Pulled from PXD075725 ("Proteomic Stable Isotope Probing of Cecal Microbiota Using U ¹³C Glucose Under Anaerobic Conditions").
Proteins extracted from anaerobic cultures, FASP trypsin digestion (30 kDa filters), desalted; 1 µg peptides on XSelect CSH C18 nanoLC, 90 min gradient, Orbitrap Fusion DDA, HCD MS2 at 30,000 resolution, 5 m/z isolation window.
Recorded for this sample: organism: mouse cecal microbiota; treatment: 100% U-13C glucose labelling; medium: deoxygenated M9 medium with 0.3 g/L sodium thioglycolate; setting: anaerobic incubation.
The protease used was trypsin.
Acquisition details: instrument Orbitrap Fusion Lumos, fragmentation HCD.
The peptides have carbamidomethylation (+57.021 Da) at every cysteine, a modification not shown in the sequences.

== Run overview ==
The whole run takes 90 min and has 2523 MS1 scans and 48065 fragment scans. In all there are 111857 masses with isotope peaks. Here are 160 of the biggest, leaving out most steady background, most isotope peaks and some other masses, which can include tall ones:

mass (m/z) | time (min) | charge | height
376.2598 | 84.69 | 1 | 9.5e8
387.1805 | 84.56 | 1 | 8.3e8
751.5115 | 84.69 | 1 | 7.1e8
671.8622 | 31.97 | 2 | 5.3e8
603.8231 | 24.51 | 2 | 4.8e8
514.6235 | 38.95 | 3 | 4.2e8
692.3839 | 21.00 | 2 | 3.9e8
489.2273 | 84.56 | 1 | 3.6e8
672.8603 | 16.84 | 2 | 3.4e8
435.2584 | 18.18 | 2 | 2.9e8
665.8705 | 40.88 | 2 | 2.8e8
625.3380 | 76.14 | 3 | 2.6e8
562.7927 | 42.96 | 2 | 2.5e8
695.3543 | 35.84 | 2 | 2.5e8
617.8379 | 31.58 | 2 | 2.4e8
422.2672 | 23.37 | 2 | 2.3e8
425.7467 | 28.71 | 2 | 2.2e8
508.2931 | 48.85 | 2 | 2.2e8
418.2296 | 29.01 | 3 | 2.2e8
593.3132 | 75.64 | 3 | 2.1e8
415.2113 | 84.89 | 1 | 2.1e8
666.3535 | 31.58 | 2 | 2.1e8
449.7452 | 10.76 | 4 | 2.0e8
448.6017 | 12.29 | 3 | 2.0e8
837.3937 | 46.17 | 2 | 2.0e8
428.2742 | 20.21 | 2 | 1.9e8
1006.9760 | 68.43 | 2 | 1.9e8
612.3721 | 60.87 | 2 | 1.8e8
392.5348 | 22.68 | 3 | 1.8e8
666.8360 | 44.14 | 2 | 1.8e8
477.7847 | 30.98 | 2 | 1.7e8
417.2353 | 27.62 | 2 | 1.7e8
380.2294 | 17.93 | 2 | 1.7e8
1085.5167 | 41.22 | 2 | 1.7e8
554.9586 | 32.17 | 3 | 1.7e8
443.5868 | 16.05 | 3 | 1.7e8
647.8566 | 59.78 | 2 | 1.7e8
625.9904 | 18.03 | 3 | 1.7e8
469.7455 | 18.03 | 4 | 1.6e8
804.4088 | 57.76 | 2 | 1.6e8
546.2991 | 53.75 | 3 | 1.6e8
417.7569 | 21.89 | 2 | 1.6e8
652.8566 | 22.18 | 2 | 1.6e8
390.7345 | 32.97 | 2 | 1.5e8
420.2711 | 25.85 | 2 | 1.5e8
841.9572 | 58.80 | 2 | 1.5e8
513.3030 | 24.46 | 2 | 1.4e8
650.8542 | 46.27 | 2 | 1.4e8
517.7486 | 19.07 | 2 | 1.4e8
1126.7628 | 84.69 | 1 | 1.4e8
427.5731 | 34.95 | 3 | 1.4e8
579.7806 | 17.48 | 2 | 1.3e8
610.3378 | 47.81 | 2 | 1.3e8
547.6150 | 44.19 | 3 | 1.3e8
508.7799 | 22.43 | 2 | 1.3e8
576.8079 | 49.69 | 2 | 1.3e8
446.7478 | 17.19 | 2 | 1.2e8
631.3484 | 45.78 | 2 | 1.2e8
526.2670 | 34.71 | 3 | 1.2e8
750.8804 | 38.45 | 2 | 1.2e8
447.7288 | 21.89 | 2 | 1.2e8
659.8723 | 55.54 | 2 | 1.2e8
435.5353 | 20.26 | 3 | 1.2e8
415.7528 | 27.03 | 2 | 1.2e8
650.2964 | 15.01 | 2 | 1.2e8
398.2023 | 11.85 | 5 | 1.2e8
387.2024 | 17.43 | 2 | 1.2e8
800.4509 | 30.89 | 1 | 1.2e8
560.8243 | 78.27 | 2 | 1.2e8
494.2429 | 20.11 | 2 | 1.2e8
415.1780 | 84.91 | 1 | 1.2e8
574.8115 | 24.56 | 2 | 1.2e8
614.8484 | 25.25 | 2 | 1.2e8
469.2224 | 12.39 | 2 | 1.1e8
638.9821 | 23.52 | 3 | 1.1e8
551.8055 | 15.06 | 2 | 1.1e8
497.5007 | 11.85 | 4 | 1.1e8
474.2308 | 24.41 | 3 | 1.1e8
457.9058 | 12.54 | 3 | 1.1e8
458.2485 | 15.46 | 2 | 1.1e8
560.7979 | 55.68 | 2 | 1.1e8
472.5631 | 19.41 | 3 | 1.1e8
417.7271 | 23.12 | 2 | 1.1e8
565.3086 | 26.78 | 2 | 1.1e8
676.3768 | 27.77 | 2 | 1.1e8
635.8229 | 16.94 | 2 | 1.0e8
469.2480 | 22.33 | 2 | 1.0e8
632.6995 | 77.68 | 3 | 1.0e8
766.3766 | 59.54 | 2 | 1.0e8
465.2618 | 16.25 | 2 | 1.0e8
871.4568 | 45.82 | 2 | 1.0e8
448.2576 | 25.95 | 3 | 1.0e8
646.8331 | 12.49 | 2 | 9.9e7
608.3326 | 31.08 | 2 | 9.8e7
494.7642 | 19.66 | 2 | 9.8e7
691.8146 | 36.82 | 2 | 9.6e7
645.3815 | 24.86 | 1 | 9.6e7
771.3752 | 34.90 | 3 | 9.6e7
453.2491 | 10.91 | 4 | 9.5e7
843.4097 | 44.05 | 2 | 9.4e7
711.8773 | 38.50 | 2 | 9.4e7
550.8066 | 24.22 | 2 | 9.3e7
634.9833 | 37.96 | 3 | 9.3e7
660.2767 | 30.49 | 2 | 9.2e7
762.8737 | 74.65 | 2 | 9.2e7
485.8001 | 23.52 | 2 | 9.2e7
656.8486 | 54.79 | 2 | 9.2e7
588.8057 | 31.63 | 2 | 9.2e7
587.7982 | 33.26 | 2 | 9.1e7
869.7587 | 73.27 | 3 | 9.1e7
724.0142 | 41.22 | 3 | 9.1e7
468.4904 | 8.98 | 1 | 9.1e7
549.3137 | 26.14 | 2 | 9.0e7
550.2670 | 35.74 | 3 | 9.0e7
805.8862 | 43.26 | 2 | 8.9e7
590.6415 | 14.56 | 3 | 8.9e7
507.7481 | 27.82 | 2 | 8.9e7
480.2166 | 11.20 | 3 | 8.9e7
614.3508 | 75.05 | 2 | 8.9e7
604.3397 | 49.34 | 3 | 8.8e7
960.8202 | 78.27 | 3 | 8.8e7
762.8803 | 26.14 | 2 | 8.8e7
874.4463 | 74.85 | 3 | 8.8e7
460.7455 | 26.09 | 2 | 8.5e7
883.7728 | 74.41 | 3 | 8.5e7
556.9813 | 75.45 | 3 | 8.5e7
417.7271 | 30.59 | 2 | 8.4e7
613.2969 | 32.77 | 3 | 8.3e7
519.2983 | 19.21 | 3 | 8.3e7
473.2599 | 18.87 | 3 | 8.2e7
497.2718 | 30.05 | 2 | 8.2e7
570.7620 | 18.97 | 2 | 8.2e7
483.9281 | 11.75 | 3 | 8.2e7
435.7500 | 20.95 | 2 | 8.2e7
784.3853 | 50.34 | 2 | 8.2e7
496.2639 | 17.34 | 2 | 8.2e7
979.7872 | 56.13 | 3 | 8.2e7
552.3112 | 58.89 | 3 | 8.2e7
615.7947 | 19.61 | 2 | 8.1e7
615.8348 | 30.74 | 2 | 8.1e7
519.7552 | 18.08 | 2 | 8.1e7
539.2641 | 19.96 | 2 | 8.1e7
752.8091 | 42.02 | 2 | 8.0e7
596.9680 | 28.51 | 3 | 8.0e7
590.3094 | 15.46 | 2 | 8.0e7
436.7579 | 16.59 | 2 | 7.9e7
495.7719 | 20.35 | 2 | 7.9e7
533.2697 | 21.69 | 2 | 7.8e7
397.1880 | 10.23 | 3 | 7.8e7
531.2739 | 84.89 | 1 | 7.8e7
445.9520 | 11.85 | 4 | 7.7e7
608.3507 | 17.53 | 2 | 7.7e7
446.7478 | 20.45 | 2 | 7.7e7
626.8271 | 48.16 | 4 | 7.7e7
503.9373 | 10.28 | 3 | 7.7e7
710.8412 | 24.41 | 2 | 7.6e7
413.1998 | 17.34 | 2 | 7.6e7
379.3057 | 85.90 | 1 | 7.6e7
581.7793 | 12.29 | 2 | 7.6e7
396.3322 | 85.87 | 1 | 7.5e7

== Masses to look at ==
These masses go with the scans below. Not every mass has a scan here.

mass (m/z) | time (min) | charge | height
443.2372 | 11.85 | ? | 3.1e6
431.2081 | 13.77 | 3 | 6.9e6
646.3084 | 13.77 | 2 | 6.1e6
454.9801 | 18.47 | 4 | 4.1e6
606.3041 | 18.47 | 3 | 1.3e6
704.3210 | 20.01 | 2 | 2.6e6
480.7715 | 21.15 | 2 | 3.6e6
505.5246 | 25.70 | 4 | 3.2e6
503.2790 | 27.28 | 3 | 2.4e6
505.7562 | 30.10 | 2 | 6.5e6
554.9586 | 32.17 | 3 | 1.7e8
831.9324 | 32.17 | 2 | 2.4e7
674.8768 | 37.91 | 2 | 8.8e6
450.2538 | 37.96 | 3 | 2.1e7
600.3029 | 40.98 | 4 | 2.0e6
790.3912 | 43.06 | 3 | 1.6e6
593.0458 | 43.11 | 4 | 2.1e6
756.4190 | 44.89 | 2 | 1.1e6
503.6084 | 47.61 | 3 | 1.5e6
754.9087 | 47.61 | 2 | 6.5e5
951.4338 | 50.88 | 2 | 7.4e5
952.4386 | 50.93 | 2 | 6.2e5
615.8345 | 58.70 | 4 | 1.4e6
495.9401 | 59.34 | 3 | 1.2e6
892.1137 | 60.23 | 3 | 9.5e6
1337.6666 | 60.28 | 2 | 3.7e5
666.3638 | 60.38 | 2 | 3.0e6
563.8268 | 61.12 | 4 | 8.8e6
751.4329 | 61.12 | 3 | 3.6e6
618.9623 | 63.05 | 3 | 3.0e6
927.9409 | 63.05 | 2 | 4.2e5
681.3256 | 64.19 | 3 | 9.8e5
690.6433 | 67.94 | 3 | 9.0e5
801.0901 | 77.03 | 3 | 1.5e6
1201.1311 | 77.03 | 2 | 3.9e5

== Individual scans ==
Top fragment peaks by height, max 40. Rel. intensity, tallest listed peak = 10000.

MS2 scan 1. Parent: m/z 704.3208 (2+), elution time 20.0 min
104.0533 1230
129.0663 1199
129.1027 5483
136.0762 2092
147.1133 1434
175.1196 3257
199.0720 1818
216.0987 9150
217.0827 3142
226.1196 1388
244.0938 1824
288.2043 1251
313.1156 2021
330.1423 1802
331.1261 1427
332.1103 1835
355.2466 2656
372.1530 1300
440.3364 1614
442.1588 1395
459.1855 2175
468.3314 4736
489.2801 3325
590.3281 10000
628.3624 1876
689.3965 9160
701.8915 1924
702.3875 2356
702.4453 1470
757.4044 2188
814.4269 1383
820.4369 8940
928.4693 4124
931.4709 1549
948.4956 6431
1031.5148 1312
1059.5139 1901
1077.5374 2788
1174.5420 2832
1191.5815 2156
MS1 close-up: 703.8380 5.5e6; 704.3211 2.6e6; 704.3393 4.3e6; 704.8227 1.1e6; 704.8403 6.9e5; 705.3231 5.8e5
Candidates: unassigned
Some peaks fit a peptide that may have been co-isolated: TNNEQMVTSNLR (2+, m/z 703.84): 175.1196 (y1); 216.0987 (b2); 288.2043 (y2); 330.1423 (b3); 459.1855 (b4); 489.2801 (y4); 590.3281 (y5); 689.3965 (y6); 820.4369 (y7); 948.4956 (y8); 1077.5374 (y9); 1191.5815 (y10)

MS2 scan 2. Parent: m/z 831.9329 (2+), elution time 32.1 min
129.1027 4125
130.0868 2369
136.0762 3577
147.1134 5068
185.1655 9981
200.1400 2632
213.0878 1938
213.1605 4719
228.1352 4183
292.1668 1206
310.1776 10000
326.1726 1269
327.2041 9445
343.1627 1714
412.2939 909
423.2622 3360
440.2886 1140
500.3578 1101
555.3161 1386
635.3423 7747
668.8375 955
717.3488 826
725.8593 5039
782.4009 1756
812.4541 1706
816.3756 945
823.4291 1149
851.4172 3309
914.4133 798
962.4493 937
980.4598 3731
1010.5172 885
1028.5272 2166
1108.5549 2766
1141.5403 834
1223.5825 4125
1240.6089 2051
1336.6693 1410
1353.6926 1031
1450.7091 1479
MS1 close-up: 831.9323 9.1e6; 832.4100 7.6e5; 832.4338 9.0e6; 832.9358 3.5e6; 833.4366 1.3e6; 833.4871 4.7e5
Candidates: {"VINLDKESEPDIYK": "99%"}
Fragment ions: 129.1027 (y1-18); 130.0868 (y1-17); 136.0762 (imm. Y); 147.1134 (y1); 185.1655 (a2); 200.1400 (int IN-28); 213.0878 (int PD); 213.1605 (b2); 228.1352 (int IN); 292.1668 (y2-18); 310.1776 (y2); 326.1726 (int PDI); 327.2041 (b3); 343.1627 (int NLD); 412.2939 (a4); 423.2622 (y3); 440.2886 (b4); 555.3161 (b5); 635.3423 (y5); 668.8375 (y11(2+)); 717.3488 (y12-17(2+)); 725.8593 (y12(2+)); 782.4009 (y13(2+)); 812.4541 (b7); 823.4291 (p-17(2+)); 851.4172 (y7); 962.4493 (y8-18); 980.4598 (y8); 1010.5172 (b9-18); 1028.5272 (b9); 1108.5549 (y9); 1223.5825 (y10); 1240.6089 (b11); 1336.6693 (y11); 1353.6926 (b12); 1450.7091 (y12)

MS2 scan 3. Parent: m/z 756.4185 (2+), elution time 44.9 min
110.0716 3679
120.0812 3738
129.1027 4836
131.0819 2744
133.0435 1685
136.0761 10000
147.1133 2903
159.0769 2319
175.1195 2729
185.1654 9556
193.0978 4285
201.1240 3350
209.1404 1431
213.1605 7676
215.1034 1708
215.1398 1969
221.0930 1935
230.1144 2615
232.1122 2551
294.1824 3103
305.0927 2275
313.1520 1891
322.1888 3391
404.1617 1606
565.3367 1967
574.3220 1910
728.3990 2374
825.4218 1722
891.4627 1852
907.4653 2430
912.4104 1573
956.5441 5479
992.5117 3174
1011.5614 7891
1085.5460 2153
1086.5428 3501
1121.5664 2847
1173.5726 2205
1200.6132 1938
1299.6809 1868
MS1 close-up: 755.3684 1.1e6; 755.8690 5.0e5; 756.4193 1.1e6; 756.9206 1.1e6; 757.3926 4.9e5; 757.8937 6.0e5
Candidates: {"IVVDEPSVVAIENK": "90%"}
Fragment ions: 129.1027 (y1-18); 147.1133 (y1); 185.1654 (a2); 213.1605 (b2); 574.3220 (y5); 956.5441 (y9); 1200.6132 (y11); 1299.6809 (y12)

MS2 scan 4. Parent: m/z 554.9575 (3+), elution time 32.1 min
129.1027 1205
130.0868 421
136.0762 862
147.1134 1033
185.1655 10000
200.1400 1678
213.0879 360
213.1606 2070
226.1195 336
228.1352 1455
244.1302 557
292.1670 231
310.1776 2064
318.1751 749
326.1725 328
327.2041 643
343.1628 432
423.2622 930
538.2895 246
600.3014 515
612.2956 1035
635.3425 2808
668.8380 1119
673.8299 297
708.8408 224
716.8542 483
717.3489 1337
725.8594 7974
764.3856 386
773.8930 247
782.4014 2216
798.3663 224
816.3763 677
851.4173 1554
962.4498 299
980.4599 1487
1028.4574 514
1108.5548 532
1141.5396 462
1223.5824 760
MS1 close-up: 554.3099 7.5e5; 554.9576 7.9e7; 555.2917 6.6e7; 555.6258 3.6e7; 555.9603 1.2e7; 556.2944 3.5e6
The same neutral mass as scan 2, at another charge and at about the same time. Shared peaks include that scan's y5, y7, y8, y9, y10, y11(2+), y12(2+) and y13(2+).
Candidates: {"VINLDKESEPDIYK": "99%"}
Fragment ions: 129.1027 (y1-18); 130.0868 (y1-17); 136.0762 (imm. Y); 147.1134 (y1); 185.1655 (a2); 200.1400 (int IN-28); 213.0879 (int PD); 213.1606 (b2); 228.1352 (int IN); 244.1302 (int DK); 292.1670 (y2-18); 310.1776 (y2); 318.1751 (y5(2+)); 326.1725 (int PDI); 327.2041 (b3); 343.1628 (int NLD); 423.2622 (y3); 538.2895 (y4); 612.2956 (y10(2+)); 635.3425 (y5); 668.8380 (y11(2+)); 716.8542 (y12-18(2+)); 717.3489 (y12-17(2+)); 725.8594 (y12(2+)); 764.3856 (y6); 773.8930 (y13-17(2+)); 782.4014 (y13(2+)); 851.4173 (y7); 962.4498 (y8-18); 980.4599 (y8); 1108.5548 (y9); 1223.5824 (y10)

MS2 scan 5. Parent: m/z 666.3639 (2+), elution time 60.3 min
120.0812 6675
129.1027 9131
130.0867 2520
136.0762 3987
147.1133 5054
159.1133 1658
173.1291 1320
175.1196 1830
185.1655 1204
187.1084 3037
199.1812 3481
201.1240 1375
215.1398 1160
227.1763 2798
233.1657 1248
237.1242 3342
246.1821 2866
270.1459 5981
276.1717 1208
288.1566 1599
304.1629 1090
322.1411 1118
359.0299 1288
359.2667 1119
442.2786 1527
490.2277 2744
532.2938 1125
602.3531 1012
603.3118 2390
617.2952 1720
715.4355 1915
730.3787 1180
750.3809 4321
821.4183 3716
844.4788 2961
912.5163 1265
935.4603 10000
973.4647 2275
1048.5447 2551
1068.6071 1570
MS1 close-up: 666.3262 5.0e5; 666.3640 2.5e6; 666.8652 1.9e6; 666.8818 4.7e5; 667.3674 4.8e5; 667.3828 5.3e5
Candidates: {"[Gln->pyro-Glu]-QTFKELQDIVK": "99%"}
Fragment ions: 120.0812 (imm. F); 129.1027 (y1-18); 130.0867 (y1-17); 147.1133 (y1); 246.1821 (y2); 359.2667 (y3); 602.3531 (y5); 617.2952 (b5); 715.4355 (y6); 730.3787 (b6); 844.4788 (y7); 973.4647 (b8)
Probably co-isolated: TYGVELLDGPLR (2+, m/z 666.86): 175.1196 (y1); 322.1411 (b3); 442.2786 (y4); 912.5163 (y8); 1068.6071 (y10)

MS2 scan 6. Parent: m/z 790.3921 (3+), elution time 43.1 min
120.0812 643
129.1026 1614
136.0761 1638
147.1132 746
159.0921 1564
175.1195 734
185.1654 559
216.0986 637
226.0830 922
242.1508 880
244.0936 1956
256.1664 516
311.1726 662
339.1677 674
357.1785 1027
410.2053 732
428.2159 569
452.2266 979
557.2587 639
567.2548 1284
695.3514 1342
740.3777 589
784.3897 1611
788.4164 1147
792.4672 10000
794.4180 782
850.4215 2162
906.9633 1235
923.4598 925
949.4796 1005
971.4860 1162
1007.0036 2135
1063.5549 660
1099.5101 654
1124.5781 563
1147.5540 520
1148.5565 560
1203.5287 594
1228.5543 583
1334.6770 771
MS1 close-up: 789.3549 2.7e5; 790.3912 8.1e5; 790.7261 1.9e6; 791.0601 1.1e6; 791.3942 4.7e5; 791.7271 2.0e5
Candidates: {"ENIAELGYKDDVVEVKDGYGR": "99%"}
Fragment ions: 136.0761 (imm. Y); 175.1195 (y1); 216.0986 (a2); 226.0830 (b2-18); 244.0936 (b2); 339.1677 (b3-18); 357.1785 (b3); 410.2053 (b4-18); 428.2159 (b4); 452.2266 (y4); 557.2587 (b5); 567.2548 (y5); 695.3514 (y6); 740.3777 (y13(2+)); 784.3897 (p-18(3+)); 794.4180 (y7); 850.4215 (y15(2+)); 906.9633 (y16(2+)); 923.4598 (y8); 971.4860 (y17(2+)); 1007.0036 (y18(2+)); 1063.5549 (y19(2+))

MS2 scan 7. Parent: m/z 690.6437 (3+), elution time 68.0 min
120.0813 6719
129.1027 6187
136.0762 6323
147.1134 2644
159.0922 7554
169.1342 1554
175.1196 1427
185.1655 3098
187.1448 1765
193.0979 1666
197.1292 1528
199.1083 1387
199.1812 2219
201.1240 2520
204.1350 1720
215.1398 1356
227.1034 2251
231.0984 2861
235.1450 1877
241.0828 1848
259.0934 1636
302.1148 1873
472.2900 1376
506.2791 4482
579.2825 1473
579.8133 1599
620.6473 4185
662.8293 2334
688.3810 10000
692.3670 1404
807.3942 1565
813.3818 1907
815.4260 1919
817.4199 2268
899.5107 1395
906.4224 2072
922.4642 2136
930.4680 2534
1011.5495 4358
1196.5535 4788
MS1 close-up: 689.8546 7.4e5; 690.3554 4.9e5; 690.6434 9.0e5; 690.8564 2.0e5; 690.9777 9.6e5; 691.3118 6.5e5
Candidates: {"EEWDWKPEYDLEAMTK": "99%"}
Fragment ions: 129.1027 (y1-18); 136.0762 (imm. Y); 147.1134 (y1); 159.0922 (imm. W); 231.0984 (a2); 241.0828 (b2-18); 259.0934 (b2); 579.2825 (y5); 662.8293 (y11(2+)); 692.3670 (y6); 807.3942 (y7); 813.3818 (y13(2+)); 906.4224 (y14(2+)); 1196.5535 (y10)

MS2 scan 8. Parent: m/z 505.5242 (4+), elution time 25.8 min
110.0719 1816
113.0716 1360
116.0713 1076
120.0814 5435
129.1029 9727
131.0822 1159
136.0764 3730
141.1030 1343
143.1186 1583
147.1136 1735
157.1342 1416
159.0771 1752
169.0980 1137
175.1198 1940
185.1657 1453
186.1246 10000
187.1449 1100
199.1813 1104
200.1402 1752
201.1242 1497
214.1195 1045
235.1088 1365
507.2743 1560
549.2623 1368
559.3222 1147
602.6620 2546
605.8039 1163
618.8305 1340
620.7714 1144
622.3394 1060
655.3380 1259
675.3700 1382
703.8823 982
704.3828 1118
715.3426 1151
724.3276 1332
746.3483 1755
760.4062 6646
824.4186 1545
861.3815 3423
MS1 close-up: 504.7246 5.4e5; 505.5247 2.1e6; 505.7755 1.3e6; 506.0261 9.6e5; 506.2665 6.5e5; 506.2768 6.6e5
Candidates: {"NVTGKPLVIHVHASEFDR": "65%", "QVSGKPLVIHVHATDFDR": "25%"}
Fragment ions (best match): 110.0719 (imm. H); 120.0814 (imm. F); 131.0822 (int TG-28); 159.0771 (int TG); 175.1198 (y1); 186.1246 (a2); 201.1242 (int VT); 214.1195 (b2); 507.2743 (y13(3+)); 549.2623 (y9(2+)); 602.6620 (y16(3+)); 605.8039 (y10(2+)); 655.3380 (y11(2+)); 724.3276 (y6); 760.4062 (y13(2+)); 861.3815 (y7)

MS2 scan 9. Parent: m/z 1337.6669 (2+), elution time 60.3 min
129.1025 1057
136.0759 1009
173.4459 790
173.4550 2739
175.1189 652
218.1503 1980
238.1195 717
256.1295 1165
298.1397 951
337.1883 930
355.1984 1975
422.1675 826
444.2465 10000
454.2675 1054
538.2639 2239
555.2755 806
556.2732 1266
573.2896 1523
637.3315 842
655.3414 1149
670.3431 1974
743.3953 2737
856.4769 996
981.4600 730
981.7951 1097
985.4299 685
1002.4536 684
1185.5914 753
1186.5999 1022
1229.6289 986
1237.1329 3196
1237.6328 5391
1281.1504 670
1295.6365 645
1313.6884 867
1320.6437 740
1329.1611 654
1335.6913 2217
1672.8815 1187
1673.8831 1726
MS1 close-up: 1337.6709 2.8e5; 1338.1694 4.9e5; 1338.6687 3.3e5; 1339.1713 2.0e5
Candidates: {"NSPGTVVTDMPVYKAEEIGLEPEAK": "90%"}
Fragment ions: 129.1025 (y1-18); 136.0759 (imm. Y); 218.1503 (y2); 238.1195 (int PGT-18); 256.1295 (int PGT); 298.1397 (int PEA); 355.1984 (int PGTV); 444.2465 (y4); 454.2675 (int PGTVV); 538.2639 (b6-18); 555.2755 (y5-18); 556.2732 (b6); 573.2896 (y5); 637.3315 (b7-18); 655.3414 (b7); 743.3953 (y7); 856.4769 (y8); 985.4299 (b10-17); 1002.4536 (b10); 1185.5914 (y11); 1186.5999 (y11+i); 1237.1329 (y23(2+)); 1237.6328 (y23(2+)+i); 1313.6884 (y12); 1329.1611 (p-17(2+)); 1672.8815 (y15); 1673.8831 (y15+i)

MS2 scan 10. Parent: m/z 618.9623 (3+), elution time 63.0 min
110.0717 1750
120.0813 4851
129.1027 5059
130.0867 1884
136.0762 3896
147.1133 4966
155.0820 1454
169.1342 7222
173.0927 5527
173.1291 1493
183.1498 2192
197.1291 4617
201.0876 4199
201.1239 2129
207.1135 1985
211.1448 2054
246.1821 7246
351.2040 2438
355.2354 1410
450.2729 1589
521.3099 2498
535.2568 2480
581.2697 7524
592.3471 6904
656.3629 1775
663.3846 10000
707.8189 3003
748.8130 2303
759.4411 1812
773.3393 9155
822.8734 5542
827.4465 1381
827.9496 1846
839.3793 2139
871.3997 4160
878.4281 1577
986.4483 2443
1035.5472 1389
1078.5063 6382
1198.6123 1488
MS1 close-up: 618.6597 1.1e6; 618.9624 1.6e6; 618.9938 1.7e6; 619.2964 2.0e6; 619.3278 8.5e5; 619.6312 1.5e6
Candidates: {"IPVMAGYHFDFTDDVK": "99%"}
Fragment ions: 110.0717 (imm. H); 120.0813 (imm. F); 129.1027 (y1-18); 130.0867 (y1-17); 136.0762 (imm. Y); 147.1133 (y1); 183.1498 (a2); 211.1448 (b2); 246.1821 (y2); 581.2697 (y15(3+)); 707.8189 (y12(2+)); 773.3393 (y13(2+)); 822.8734 (y14(2+)); 839.3793 (y7); 871.3997 (y15(2+)); 986.4483 (y8)
Probably co-isolated: AELDKVYSGDIAAAVGFK (3+, m/z 618.66): 201.0876 (b2); 351.2040 (y3); 450.2729 (y4); 521.3099 (y5); 592.3471 (y6); 656.3629 (b6); 663.3846 (y7); 1035.5472 (y11); 1078.5063 (b10); 1198.6123 (y12)

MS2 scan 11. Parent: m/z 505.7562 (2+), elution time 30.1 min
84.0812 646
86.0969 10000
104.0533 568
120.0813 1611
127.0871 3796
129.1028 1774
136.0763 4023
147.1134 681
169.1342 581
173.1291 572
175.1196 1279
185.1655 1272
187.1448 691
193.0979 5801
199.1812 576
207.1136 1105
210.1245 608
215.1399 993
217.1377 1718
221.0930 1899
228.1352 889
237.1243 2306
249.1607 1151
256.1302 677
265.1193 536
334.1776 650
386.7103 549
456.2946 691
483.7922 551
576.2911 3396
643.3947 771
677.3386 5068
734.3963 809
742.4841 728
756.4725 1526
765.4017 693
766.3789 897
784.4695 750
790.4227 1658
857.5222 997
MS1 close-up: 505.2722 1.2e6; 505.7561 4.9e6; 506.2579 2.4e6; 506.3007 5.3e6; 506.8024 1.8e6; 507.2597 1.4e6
Candidates: {"GYLTGSAWR": "99%"}
Fragment ions: 86.0969 (imm. L/I); 136.0763 (imm. Y); 175.1196 (y1); 187.1448 (int LT-28); 193.0979 (a2); 215.1399 (int LT); 221.0930 (b2); 334.1776 (b3); 386.7103 (y7-18(2+)); 576.2911 (y5); 677.3386 (y6); 790.4227 (y7)

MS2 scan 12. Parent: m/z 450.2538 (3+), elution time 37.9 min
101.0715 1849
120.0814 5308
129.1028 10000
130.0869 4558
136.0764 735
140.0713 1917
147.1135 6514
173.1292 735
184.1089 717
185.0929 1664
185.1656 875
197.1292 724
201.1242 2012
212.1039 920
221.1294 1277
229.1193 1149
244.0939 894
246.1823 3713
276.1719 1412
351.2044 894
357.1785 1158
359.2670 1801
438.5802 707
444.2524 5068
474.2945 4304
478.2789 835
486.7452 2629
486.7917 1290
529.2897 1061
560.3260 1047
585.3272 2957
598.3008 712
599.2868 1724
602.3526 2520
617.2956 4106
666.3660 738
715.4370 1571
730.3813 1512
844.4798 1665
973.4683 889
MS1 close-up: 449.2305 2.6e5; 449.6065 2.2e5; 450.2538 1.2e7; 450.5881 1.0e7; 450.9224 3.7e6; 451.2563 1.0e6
Against scan 5, this peptide measures about 17.03 Da heavier. Shared peaks include that scan's y1, y2, y3, y5, y6 and y7.
Candidates: {"QTFKELQDIVK": "99%"}
Fragment ions: 101.0715 (a1); 120.0814 (imm. F); 129.1028 (y1-18); 130.0869 (y1-17); 147.1135 (y1); 201.1242 (int DI-28); 212.1039 (b2-18); 229.1193 (int DI); 244.0939 (int QD); 246.1823 (y2); 276.1719 (int FK); 357.1785 (int LQD); 359.2670 (y3); 444.2524 (p-18(3+)); 474.2945 (y4); 478.2789 (y8-17(2+)); 486.7452 (b8-18(2+)); 486.7917 (y8(2+)); 560.3260 (y9(2+)); 585.3272 (y5-17); 602.3526 (y5); 617.2956 (b5-17); 715.4370 (y6); 730.3813 (b6-17); 844.4798 (y7); 973.4683 (b8-17)

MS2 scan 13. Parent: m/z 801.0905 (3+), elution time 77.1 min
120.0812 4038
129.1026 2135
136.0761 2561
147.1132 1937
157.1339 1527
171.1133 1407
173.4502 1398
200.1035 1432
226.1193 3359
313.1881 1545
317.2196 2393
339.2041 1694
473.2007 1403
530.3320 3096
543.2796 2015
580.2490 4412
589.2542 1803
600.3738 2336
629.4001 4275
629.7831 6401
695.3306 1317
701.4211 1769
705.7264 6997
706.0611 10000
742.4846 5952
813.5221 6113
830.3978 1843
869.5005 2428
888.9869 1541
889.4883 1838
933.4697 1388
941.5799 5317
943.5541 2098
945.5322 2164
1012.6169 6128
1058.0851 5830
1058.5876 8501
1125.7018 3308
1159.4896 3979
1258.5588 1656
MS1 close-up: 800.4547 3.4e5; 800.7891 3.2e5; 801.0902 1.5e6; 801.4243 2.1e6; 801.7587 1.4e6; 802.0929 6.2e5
Candidates: {"TGDQAGDGTTTATVLAQAIVNVGLK": "90%"}
Fragment ions: 129.1026 (y1-18); 147.1132 (y1); 313.1881 (int LAQ); 317.2196 (y3); 473.2007 (b5); 530.3320 (y5); 629.4001 (y6); 742.4846 (y7); 813.5221 (y8); 941.5799 (y9); 1012.6169 (y10); 1125.7018 (y11); 1159.4896 (b13-18); 1258.5588 (b14-18)

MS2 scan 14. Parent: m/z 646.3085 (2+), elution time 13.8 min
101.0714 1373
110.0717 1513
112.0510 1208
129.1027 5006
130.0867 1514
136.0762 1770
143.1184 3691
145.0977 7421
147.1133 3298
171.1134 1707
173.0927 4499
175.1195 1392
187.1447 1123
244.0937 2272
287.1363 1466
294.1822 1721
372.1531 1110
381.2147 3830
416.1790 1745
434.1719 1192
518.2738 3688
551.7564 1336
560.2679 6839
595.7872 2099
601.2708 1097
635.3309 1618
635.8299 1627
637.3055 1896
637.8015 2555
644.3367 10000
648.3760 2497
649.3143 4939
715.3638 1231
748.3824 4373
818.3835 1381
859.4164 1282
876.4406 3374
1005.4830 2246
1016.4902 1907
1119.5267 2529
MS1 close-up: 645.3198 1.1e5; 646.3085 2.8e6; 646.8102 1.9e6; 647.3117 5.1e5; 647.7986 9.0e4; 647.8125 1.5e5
Candidates: {"TANEQVMHSFK": "99%"}
Fragment ions: 101.0714 (imm. Q); 110.0717 (imm. H); 129.1027 (y1-18); 130.0867 (y1-17); 145.0977 (a2); 147.1133 (y1); 173.0927 (b2); 244.0937 (int NE); 287.1363 (b3); 294.1822 (y2); 372.1531 (int NEQ); 381.2147 (y3); 416.1790 (b4); 518.2738 (y4); 551.7564 (y9-17(2+)); 560.2679 (y9(2+)); 595.7872 (y10(2+)); 637.3055 (p-18(2+)); 637.8015 (p-17(2+)); 649.3143 (y5); 748.3824 (y6); 859.4164 (y7-17); 876.4406 (y7); 1005.4830 (y8); 1119.5267 (y9)

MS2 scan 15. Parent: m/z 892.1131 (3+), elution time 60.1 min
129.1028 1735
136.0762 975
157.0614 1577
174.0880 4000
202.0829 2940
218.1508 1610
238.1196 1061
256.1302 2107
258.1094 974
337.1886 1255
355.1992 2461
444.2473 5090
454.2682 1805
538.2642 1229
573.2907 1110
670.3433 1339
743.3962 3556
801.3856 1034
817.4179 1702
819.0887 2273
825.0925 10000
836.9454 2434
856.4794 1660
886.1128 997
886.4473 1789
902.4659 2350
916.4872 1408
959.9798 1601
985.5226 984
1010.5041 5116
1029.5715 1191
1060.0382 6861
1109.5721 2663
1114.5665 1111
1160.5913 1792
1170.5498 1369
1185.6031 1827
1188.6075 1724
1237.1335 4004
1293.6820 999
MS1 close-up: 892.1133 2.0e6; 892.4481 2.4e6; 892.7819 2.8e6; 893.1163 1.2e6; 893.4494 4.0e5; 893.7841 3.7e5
The same neutral mass as scan 9, at another charge and at about the same time. Recurring here: scan 9's y2, y4, y5, y7, y8, y11 and y23(2+).
Candidates: {"NSPGTVVTDMPVYKAEEIGLEPEAK": "99%"}
Fragment ions: 129.1028 (y1-18); 136.0762 (imm. Y); 174.0880 (a2); 202.0829 (b2); 218.1508 (y2); 238.1196 (int PGT-18); 256.1302 (int PGT); 355.1992 (int PGTV); 444.2473 (y4); 454.2682 (int PGTVV); 538.2642 (b6-18); 573.2907 (y5); 743.3962 (y7); 825.0925 (y23(3+)); 836.9454 (y15(2+)); 856.4794 (y8); 886.1128 (p-18(3+)); 886.4473 (p-17(3+)); 902.4659 (y16(2+)); 959.9798 (y17(2+)); 985.5226 (y9); 1010.5041 (y18(2+)); 1060.0382 (y19(2+)); 1109.5721 (y20(2+)); 1114.5665 (y10); 1185.6031 (y11); 1188.6075 (y22(2+)); 1237.1335 (y23(2+))

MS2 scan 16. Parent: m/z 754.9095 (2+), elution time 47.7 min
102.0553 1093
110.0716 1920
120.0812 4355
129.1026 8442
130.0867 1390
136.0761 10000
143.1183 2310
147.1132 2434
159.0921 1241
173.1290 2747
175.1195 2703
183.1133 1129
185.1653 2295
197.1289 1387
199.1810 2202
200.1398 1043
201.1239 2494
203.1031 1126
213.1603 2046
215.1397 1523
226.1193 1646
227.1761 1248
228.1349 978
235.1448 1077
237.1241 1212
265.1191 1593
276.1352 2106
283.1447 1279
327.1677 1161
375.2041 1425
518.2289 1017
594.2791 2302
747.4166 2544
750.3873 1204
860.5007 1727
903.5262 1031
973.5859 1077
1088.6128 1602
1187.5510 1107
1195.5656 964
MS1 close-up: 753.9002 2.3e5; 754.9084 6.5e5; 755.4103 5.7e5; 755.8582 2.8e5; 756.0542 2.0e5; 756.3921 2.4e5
Candidates: {"EYKDLLYQIRPA": "90%"}
Fragment ions: 102.0553 (a1); 136.0761 (imm. Y); 265.1191 (a2); 518.2289 (b4-18); 747.4166 (y6); 860.5007 (y7); 973.5859 (y8); 1088.6128 (y9)

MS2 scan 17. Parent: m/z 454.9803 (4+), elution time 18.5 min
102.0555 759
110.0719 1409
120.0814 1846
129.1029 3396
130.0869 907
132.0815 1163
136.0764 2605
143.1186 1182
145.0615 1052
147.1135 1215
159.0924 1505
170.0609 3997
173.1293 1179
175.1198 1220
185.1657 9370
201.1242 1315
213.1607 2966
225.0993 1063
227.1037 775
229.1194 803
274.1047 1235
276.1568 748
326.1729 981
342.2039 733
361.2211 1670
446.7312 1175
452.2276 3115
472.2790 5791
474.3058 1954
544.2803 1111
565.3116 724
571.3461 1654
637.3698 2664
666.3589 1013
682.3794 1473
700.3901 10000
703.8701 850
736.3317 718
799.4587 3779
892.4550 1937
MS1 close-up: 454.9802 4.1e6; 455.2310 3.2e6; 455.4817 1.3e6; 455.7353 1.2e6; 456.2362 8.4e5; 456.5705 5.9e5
Candidates: {"WSHGEVTKPETINYR": "99%"}
Fragment ions: 102.0555 (imm. E); 110.0719 (imm. H); 136.0764 (imm. Y); 159.0924 (imm. W); 175.1198 (y1); 446.7312 (y7(2+)); 452.2276 (y3); 544.2803 (y14(3+)); 565.3116 (y4); 666.3589 (y5); 703.8701 (y12(2+)); 892.4550 (y7)

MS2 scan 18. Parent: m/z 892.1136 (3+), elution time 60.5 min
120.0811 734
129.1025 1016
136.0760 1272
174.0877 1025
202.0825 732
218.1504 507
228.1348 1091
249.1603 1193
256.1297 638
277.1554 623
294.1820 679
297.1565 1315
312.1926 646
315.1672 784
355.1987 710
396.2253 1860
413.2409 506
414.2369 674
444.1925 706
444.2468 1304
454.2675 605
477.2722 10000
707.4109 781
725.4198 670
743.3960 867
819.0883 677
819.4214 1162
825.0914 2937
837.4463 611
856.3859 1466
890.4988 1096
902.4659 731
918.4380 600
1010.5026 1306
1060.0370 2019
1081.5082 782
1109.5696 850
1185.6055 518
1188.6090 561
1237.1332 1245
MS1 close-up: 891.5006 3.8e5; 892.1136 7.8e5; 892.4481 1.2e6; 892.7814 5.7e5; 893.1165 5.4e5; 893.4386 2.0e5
Same neutral mass as scan 9, in a different charge state and at about the same time. Recurring here: that scan's y2, y4, y7, y11 and y23(2+).
Candidates: {"NSPGTVVTDMPVYKAEEIGLEPEAK": "90%"}
Fragment ions: 129.1025 (y1-18); 136.0760 (imm. Y); 174.0877 (a2); 202.0825 (b2); 218.1504 (y2); 256.1297 (int PGT); 355.1987 (int PGTV); 413.2409 (int EIGL); 444.2468 (y4); 454.2675 (int PGTVV); 743.3960 (y7); 825.0914 (y23(3+)); 902.4659 (y16(2+)); 1010.5026 (y18(2+)); 1060.0370 (y19(2+)); 1081.5082 (b11-18); 1109.5696 (y20(2+)); 1185.6055 (y11); 1188.6090 (y22(2+)); 1237.1332 (y23(2+))

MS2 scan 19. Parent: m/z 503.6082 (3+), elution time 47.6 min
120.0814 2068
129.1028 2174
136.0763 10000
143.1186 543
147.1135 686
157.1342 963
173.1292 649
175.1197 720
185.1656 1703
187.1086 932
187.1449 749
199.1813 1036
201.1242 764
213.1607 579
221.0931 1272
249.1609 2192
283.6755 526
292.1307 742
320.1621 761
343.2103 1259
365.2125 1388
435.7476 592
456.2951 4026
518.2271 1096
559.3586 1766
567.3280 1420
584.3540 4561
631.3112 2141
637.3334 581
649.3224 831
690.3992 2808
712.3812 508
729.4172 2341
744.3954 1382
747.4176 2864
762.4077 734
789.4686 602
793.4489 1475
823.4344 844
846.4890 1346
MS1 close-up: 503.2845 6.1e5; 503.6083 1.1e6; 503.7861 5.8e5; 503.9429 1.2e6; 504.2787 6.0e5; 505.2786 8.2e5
Candidates: {"EYKDLLYQIRPA": "99%"}
Fragment ions: 136.0763 (imm. Y); 187.1086 (y2); 292.1307 (int YQ); 343.2103 (y3); 456.2951 (y4); 518.2271 (b4-18); 567.3280 (y5-17); 584.3540 (y5); 631.3112 (b5-18); 649.3224 (b5); 744.3954 (b6-18); 747.4176 (y6); 762.4077 (b6)

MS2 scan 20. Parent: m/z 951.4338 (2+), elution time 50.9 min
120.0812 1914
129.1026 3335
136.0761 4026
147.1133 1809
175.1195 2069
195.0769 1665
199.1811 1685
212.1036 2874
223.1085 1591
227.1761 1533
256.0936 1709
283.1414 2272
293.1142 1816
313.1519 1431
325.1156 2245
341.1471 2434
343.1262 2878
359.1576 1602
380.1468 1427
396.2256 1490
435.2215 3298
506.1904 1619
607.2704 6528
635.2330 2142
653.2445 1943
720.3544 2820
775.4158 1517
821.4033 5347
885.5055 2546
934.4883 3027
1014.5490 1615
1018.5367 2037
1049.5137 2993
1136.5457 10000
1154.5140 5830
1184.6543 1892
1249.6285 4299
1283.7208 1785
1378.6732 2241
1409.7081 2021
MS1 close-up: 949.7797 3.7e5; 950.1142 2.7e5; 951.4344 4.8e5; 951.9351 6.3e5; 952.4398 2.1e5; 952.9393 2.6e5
Candidates: {"DGTSYEISDITLGDSNSK": "99%"}
Fragment ions: 129.1026 (y1-18); 136.0761 (imm. Y); 147.1133 (y1); 256.0936 (b3-18); 293.1142 (int YE); 343.1262 (b4-18); 380.1468 (int SYE); 435.2215 (y4); 506.1904 (b5-18); 607.2704 (y6); 635.2330 (b6-18); 653.2445 (b6); 720.3544 (y7); 821.4033 (y8); 934.4883 (y9); 1049.5137 (y10); 1136.5457 (y11); 1249.6285 (y12); 1378.6732 (y13)

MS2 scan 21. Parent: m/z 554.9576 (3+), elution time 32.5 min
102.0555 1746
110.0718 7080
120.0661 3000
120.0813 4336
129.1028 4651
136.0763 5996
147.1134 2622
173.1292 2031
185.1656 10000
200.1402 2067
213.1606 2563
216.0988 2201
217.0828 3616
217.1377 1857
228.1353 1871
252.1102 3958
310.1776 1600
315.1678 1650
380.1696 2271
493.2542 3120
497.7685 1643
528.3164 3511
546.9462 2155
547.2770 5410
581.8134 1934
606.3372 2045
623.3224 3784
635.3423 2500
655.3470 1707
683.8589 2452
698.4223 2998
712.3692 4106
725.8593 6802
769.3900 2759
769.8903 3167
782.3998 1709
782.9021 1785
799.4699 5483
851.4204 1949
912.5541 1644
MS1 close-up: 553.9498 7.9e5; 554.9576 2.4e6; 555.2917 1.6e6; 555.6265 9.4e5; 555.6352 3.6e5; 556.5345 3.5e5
Same neutral mass as scan 2, in a different charge state and at about the same time. Shared peaks include that scan's b2, y1, y2, y5, y7, y12(2+) and y13(2+).
Candidates: {"VINLDKESEPDIYK": "90%"}
Fragment ions: 102.0555 (imm. E); 129.1028 (y1-18); 136.0763 (imm. Y); 147.1134 (y1); 185.1656 (a2); 213.1606 (b2); 310.1776 (y2); 635.3423 (y5); 725.8593 (y12(2+)); 782.3998 (y13(2+)); 782.9021 (y13(2+)+i); 851.4204 (y7)

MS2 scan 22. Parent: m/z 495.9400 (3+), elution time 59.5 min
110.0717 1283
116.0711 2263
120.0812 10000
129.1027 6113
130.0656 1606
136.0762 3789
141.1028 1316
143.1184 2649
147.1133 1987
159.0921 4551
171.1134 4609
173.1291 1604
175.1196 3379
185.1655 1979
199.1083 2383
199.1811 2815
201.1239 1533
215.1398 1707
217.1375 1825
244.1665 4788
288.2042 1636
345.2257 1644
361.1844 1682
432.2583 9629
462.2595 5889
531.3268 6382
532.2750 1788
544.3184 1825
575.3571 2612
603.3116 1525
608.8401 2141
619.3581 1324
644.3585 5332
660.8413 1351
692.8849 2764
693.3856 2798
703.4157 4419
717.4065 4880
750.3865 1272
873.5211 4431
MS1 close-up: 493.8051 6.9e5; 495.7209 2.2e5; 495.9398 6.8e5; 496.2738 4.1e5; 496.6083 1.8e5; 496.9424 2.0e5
Candidates: {"TPAELEKWVSGLR": "99%"}
Fragment ions: 159.0921 (imm. W); 171.1134 (a2); 175.1196 (y1); 199.1083 (b2); 288.2042 (y2); 345.2257 (y3); 432.2583 (y4); 462.2595 (y12(3+)); 531.3268 (y5); 544.3184 (y9(2+)); 608.8401 (y10(2+)); 644.3585 (y11(2+)); 692.8849 (y12(2+)); 693.3856 (y12(2+)+i); 717.4065 (y6)

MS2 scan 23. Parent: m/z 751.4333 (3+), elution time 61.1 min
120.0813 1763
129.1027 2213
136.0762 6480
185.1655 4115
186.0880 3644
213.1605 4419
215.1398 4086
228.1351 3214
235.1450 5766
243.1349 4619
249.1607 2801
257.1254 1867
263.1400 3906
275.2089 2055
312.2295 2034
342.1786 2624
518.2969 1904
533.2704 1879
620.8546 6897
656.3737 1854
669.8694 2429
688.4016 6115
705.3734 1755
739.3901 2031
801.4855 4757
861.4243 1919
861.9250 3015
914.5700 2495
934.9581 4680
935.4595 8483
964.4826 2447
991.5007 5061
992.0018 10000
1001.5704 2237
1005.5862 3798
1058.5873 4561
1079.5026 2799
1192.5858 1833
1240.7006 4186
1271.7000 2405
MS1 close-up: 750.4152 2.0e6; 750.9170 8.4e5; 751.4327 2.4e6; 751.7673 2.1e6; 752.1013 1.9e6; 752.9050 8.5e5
Candidates: {"IEAGLVKVGDEVQILGLGADKK": "90%"}
Fragment ions: 129.1027 (y1-18); 215.1398 (a2); 228.1351 (int GLG); 243.1349 (b2); 275.2089 (y2); 518.2969 (y5); 669.8694 (b13(2+)); 688.4016 (y7); 801.4855 (y8); 914.5700 (y9); 1005.5862 (y20(2+))
Probably co-isolated: VLVLDGAMGTMIQR (2+, m/z 752.40): 213.1605 (b2); 312.2295 (b3); 705.3734 (y6); 1079.5026 (y10); 1192.5858 (y11)

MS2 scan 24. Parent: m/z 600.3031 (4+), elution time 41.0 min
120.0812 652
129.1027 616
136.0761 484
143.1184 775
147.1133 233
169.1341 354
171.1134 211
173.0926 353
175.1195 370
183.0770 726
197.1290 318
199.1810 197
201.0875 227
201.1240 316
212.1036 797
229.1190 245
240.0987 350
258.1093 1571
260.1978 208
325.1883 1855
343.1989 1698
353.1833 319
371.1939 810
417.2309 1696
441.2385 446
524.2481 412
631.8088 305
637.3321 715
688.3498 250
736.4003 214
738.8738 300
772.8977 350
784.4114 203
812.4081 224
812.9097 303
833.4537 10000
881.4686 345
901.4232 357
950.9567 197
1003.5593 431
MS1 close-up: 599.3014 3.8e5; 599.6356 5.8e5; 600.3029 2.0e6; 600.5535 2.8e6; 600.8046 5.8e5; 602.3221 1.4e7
Candidates: {"LGVEVVACDKYPDAPAMQVAHK": "90%"}
Fragment ions: 129.1027 (y1-18); 136.0761 (imm. Y); 143.1184 (a2); 147.1133 (y1); 171.1134 (b2); 441.2385 (y8(2+)); 784.4114 (y7); 881.4686 (y8); 901.4232 (y16(2+)); 950.9567 (y17(2+))

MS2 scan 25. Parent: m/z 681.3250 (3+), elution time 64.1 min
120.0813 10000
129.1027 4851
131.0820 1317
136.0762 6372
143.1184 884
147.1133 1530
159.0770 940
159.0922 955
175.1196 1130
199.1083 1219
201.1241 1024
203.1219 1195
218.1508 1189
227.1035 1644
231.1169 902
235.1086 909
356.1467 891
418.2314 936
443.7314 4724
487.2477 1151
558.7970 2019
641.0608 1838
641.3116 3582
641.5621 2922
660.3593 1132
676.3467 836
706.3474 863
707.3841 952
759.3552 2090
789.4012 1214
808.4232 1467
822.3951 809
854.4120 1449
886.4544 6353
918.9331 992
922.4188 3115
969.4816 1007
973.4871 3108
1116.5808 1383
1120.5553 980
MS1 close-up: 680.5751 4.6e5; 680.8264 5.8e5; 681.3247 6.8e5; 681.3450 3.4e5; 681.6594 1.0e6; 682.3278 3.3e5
Candidates: {"DMKPVMGYFSPEEIAEAK": "99%"}
Fragment ions: 120.0813 (imm. F); 129.1027 (y1-18); 136.0762 (imm. Y); 147.1133 (y1); 199.1083 (int PE-28); 201.1241 (y2-17); 203.1219 (int VM-28); 218.1508 (y2); 227.1035 (int PE); 231.1169 (int VM); 235.1086 (int FS); 356.1467 (int PEE); 418.2314 (y4); 443.7314 (y8(2+)); 487.2477 (y9(2+)); 660.3593 (y6); 759.3552 (b7); 789.4012 (y7); 886.4544 (y8); 922.4188 (b8); 973.4871 (y9); 1120.5553 (y10)

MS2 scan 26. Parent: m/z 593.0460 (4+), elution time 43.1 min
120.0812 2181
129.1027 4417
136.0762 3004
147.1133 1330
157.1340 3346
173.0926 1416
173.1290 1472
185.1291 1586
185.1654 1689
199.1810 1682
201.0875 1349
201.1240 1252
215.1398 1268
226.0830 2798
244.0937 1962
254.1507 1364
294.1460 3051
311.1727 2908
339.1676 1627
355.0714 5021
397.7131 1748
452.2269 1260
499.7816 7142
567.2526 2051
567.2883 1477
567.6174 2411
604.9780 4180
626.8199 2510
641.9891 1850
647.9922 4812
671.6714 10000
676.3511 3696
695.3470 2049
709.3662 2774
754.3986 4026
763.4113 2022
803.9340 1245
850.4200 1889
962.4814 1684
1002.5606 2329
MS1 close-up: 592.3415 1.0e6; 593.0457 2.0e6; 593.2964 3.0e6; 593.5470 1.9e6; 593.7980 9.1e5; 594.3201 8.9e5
Same neutral mass as scan 6, at another charge and at about the same time. Recurring here: that scan's b2, y4, y5, y6 and y15(2+).
Candidates: {"ENIAELGYKDDVVEVKDGYGR": "99%"}
Fragment ions: 136.0762 (imm. Y); 157.1340 (int IA-28); 173.0926 (int AE-28); 185.1291 (int IA); 201.0875 (int AE); 226.0830 (b2-18); 244.0937 (b2); 339.1676 (b3-18); 397.7131 (y7(2+)); 452.2269 (y4); 567.2526 (y5); 604.9780 (y16(3+)); 647.9922 (y17(3+)); 671.6714 (y18(3+)); 695.3470 (y6); 709.3662 (y19(3+)); 850.4200 (y15(2+)); 962.4814 (y17-18(2+))

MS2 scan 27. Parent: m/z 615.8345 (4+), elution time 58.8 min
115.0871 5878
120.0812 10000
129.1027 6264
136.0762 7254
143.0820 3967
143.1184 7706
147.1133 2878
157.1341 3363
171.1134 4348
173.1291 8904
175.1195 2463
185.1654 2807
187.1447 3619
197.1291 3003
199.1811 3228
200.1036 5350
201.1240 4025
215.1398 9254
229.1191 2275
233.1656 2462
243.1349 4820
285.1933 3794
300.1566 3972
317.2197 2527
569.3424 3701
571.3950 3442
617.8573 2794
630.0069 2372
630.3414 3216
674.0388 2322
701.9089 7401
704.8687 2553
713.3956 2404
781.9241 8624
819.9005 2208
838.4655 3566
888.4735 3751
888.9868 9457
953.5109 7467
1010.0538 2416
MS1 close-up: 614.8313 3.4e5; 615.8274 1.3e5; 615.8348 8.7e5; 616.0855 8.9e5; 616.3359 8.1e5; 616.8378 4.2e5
Candidates: {"AAALDIETICPLHGPVLKEDLGK": "90%"}
Fragment ions: 115.0871 (a2); 129.1027 (y1-18); 143.0820 (b2); 147.1133 (y1); 300.1566 (int ALD); 317.2197 (y3); 701.9089 (y13(2+)); 781.9241 (y14(2+)); 838.4655 (y15(2+)); 888.9868 (y16(2+)); 953.5109 (y17(2+)); 1010.0538 (y18(2+))

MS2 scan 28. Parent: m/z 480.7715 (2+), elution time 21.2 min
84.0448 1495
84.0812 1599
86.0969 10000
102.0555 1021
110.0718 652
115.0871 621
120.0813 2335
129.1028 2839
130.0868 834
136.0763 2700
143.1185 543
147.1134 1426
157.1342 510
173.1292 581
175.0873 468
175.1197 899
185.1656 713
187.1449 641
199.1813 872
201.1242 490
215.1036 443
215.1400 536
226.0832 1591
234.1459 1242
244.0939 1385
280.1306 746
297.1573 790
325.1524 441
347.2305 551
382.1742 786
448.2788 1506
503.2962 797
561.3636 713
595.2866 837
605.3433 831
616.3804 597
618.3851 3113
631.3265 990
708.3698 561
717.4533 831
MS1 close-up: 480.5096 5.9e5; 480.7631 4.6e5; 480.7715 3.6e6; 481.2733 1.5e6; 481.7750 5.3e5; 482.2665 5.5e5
Candidates: {"ENVGLTLSK": "99%"}
Fragment ions: 84.0448 (imm. E-18); 84.0812 (imm. K-17); 86.0969 (imm. L/I); 102.0555 (a1); 129.1028 (y1-18); 130.0868 (y1-17); 147.1134 (y1); 173.1292 (int LS-28); 187.1449 (int LT-28); 201.1242 (int LS); 215.1400 (int LT); 226.0832 (b2-18); 234.1459 (y2); 244.0939 (b2); 325.1524 (b3-18); 347.2305 (y3); 382.1742 (b4-18); 448.2788 (y4); 561.3636 (y5); 618.3851 (y6); 717.4533 (y7)

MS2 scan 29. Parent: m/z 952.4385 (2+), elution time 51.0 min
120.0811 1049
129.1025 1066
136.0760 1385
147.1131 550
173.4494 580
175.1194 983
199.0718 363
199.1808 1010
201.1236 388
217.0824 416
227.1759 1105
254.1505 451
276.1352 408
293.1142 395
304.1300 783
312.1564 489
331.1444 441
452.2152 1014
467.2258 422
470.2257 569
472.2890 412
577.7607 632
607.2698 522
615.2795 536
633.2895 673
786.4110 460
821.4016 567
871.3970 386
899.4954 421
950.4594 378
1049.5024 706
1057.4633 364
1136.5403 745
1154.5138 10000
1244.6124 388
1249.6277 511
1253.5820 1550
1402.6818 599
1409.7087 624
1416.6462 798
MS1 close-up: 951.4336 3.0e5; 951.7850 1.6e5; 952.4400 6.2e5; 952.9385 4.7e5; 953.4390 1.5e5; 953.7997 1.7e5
Candidates: {"DGTSYEISDITLGDSNSK with an M+2 precursor": "85%", "anything else": "15%"}
Fragment ions: 129.1025 (y1-18); 136.0760 (imm. Y); 147.1131 (y1); 607.2698 (y6); 821.4016 (y8); 1049.5024 (y10); 1136.5403 (y11); 1249.6277 (y12)

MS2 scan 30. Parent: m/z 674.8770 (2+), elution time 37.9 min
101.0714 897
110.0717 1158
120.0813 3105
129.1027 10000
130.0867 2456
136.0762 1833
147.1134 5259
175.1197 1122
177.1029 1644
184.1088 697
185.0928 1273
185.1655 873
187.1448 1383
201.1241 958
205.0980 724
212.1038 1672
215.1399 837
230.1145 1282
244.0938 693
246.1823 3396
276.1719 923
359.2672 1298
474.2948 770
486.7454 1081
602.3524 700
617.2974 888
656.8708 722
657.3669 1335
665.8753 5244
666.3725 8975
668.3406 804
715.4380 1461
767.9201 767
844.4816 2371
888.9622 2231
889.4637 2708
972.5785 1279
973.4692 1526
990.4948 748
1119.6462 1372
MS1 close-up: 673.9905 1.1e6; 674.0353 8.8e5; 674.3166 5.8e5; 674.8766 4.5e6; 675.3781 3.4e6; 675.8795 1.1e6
Same neutral mass as scan 12, at another charge and at about the same time. The peaks in common include that scan's y1, y2, y3, y4, y5, y6 and y7.
Candidates: {"QTFKELQDIVK": "99%"}
Fragment ions: 101.0714 (a1); 120.0813 (imm. F); 129.1027 (y1-18); 130.0867 (y1-17); 147.1134 (y1); 212.1038 (b2-18); 230.1145 (b2); 244.0938 (int QD); 246.1823 (y2); 276.1719 (int FK); 359.2672 (y3); 474.2948 (y4); 486.7454 (b8-18(2+)); 602.3524 (y5); 617.2974 (b5-17); 665.8753 (p-18(2+)); 666.3725 (p-17(2+)); 715.4380 (y6); 844.4816 (y7); 972.5785 (y8); 973.4692 (b8-17); 990.4948 (b8); 1119.6462 (y9)

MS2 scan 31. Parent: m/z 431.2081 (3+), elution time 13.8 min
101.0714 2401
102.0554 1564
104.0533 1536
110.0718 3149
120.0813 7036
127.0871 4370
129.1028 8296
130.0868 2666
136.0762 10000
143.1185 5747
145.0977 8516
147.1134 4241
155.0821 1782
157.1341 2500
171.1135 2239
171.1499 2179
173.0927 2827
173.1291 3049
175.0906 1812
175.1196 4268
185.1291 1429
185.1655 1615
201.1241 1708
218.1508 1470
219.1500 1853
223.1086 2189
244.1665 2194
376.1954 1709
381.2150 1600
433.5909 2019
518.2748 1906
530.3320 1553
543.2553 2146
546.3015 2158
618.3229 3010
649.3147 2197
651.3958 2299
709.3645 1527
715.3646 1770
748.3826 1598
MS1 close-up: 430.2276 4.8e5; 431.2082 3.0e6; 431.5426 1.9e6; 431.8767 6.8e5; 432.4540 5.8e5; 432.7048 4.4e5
Same neutral mass as scan 14, at another charge and at about the same time. Recurring here: that scan's b2, y1, y3, y4, y5 and y6.
Candidates: {"TANEQVMHSFK": "99%"}
Fragment ions: 101.0714 (imm. Q); 102.0554 (imm. E); 104.0533 (imm. M); 110.0718 (imm. H); 120.0813 (imm. F); 129.1028 (y1-18); 130.0868 (y1-17); 145.0977 (a2); 147.1134 (y1); 155.0821 (b2-18); 173.0927 (b2); 381.2150 (y3); 518.2748 (y4); 649.3147 (y5); 748.3826 (y6)

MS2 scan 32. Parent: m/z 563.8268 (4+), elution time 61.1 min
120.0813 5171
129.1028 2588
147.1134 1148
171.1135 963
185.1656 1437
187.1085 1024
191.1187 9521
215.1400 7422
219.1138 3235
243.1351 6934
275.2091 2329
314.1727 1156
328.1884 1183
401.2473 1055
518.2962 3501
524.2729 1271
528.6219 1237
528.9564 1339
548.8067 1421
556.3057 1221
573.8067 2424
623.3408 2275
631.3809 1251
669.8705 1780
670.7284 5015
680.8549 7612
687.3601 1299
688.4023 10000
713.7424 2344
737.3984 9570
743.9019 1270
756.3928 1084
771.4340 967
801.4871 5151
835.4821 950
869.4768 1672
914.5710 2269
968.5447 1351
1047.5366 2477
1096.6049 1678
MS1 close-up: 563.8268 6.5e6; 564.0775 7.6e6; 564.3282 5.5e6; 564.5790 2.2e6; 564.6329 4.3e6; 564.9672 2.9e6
Same neutral mass as scan 23, in a different charge state and at about the same time. The peaks in common include scan 23's b2, b13(2+), y2, y5, y7, y8 and y9.
Candidates: {"IEAGLVKVGDEVQILGLGADKK": "99%"}
Fragment ions: 129.1028 (y1-18); 147.1134 (y1); 171.1135 (int GL); 187.1085 (y3-17(2+)); 215.1400 (a2); 243.1351 (b2); 275.2091 (y2); 314.1727 (b3); 401.2473 (y8(2+)); 518.2962 (y5); 556.3057 (b11(2+)); 631.3809 (y6); 669.8705 (b13(2+)); 670.7284 (y20(3+)); 688.4023 (y7); 713.7424 (y21(3+)); 771.4340 (y15(2+)); 801.4871 (y8); 835.4821 (y16(2+)); 914.5710 (y9)

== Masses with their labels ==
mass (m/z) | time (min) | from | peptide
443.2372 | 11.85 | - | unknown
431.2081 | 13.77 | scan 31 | TANEQVMHSFK
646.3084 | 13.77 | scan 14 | TANEQVMHSFK
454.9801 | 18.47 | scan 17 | WSHGEVTKPETINYR
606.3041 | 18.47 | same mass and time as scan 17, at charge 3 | WSHGEVTKPETINYR
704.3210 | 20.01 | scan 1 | unknown
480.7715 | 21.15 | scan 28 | ENVGLTLSK
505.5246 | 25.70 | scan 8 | NVTGKPLVIHVHASEFDR (uncertain)
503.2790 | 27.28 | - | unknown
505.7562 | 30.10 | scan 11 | GYLTGSAWR
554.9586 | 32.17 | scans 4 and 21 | VINLDKESEPDIYK
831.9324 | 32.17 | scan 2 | VINLDKESEPDIYK
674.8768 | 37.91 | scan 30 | QTFKELQDIVK
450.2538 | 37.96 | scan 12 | QTFKELQDIVK
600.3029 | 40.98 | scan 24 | LGVEVVACDKYPDAPAMQVAHK
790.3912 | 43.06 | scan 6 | ENIAELGYKDDVVEVKDGYGR
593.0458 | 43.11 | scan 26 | ENIAELGYKDDVVEVKDGYGR
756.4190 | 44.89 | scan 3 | IVVDEPSVVAIENK
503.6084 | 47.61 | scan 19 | EYKDLLYQIRPA
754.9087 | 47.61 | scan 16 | EYKDLLYQIRPA
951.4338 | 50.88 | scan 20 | DGTSYEISDITLGDSNSK
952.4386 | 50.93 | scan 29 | DGTSYEISDITLGDSNSK with an M+2 precursor
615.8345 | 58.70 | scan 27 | AAALDIETICPLHGPVLKEDLGK
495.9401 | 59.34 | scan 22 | TPAELEKWVSGLR
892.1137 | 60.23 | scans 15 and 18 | NSPGTVVTDMPVYKAEEIGLEPEAK
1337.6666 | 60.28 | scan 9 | NSPGTVVTDMPVYKAEEIGLEPEAK
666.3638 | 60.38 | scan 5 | [Gln->pyro-Glu]-QTFKELQDIVK
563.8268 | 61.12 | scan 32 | IEAGLVKVGDEVQILGLGADKK
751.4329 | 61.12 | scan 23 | IEAGLVKVGDEVQILGLGADKK
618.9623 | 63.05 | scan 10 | IPVMAGYHFDFTDDVK
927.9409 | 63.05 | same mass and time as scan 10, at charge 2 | IPVMAGYHFDFTDDVK
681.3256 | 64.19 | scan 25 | DMKPVMGYFSPEEIAEAK
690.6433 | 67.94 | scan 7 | EEWDWKPEYDLEAMTK
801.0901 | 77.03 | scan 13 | TGDQAGDGTTTATVLAQAIVNVGLK
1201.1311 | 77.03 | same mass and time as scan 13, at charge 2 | TGDQAGDGTTTATVLAQAIVNVGLK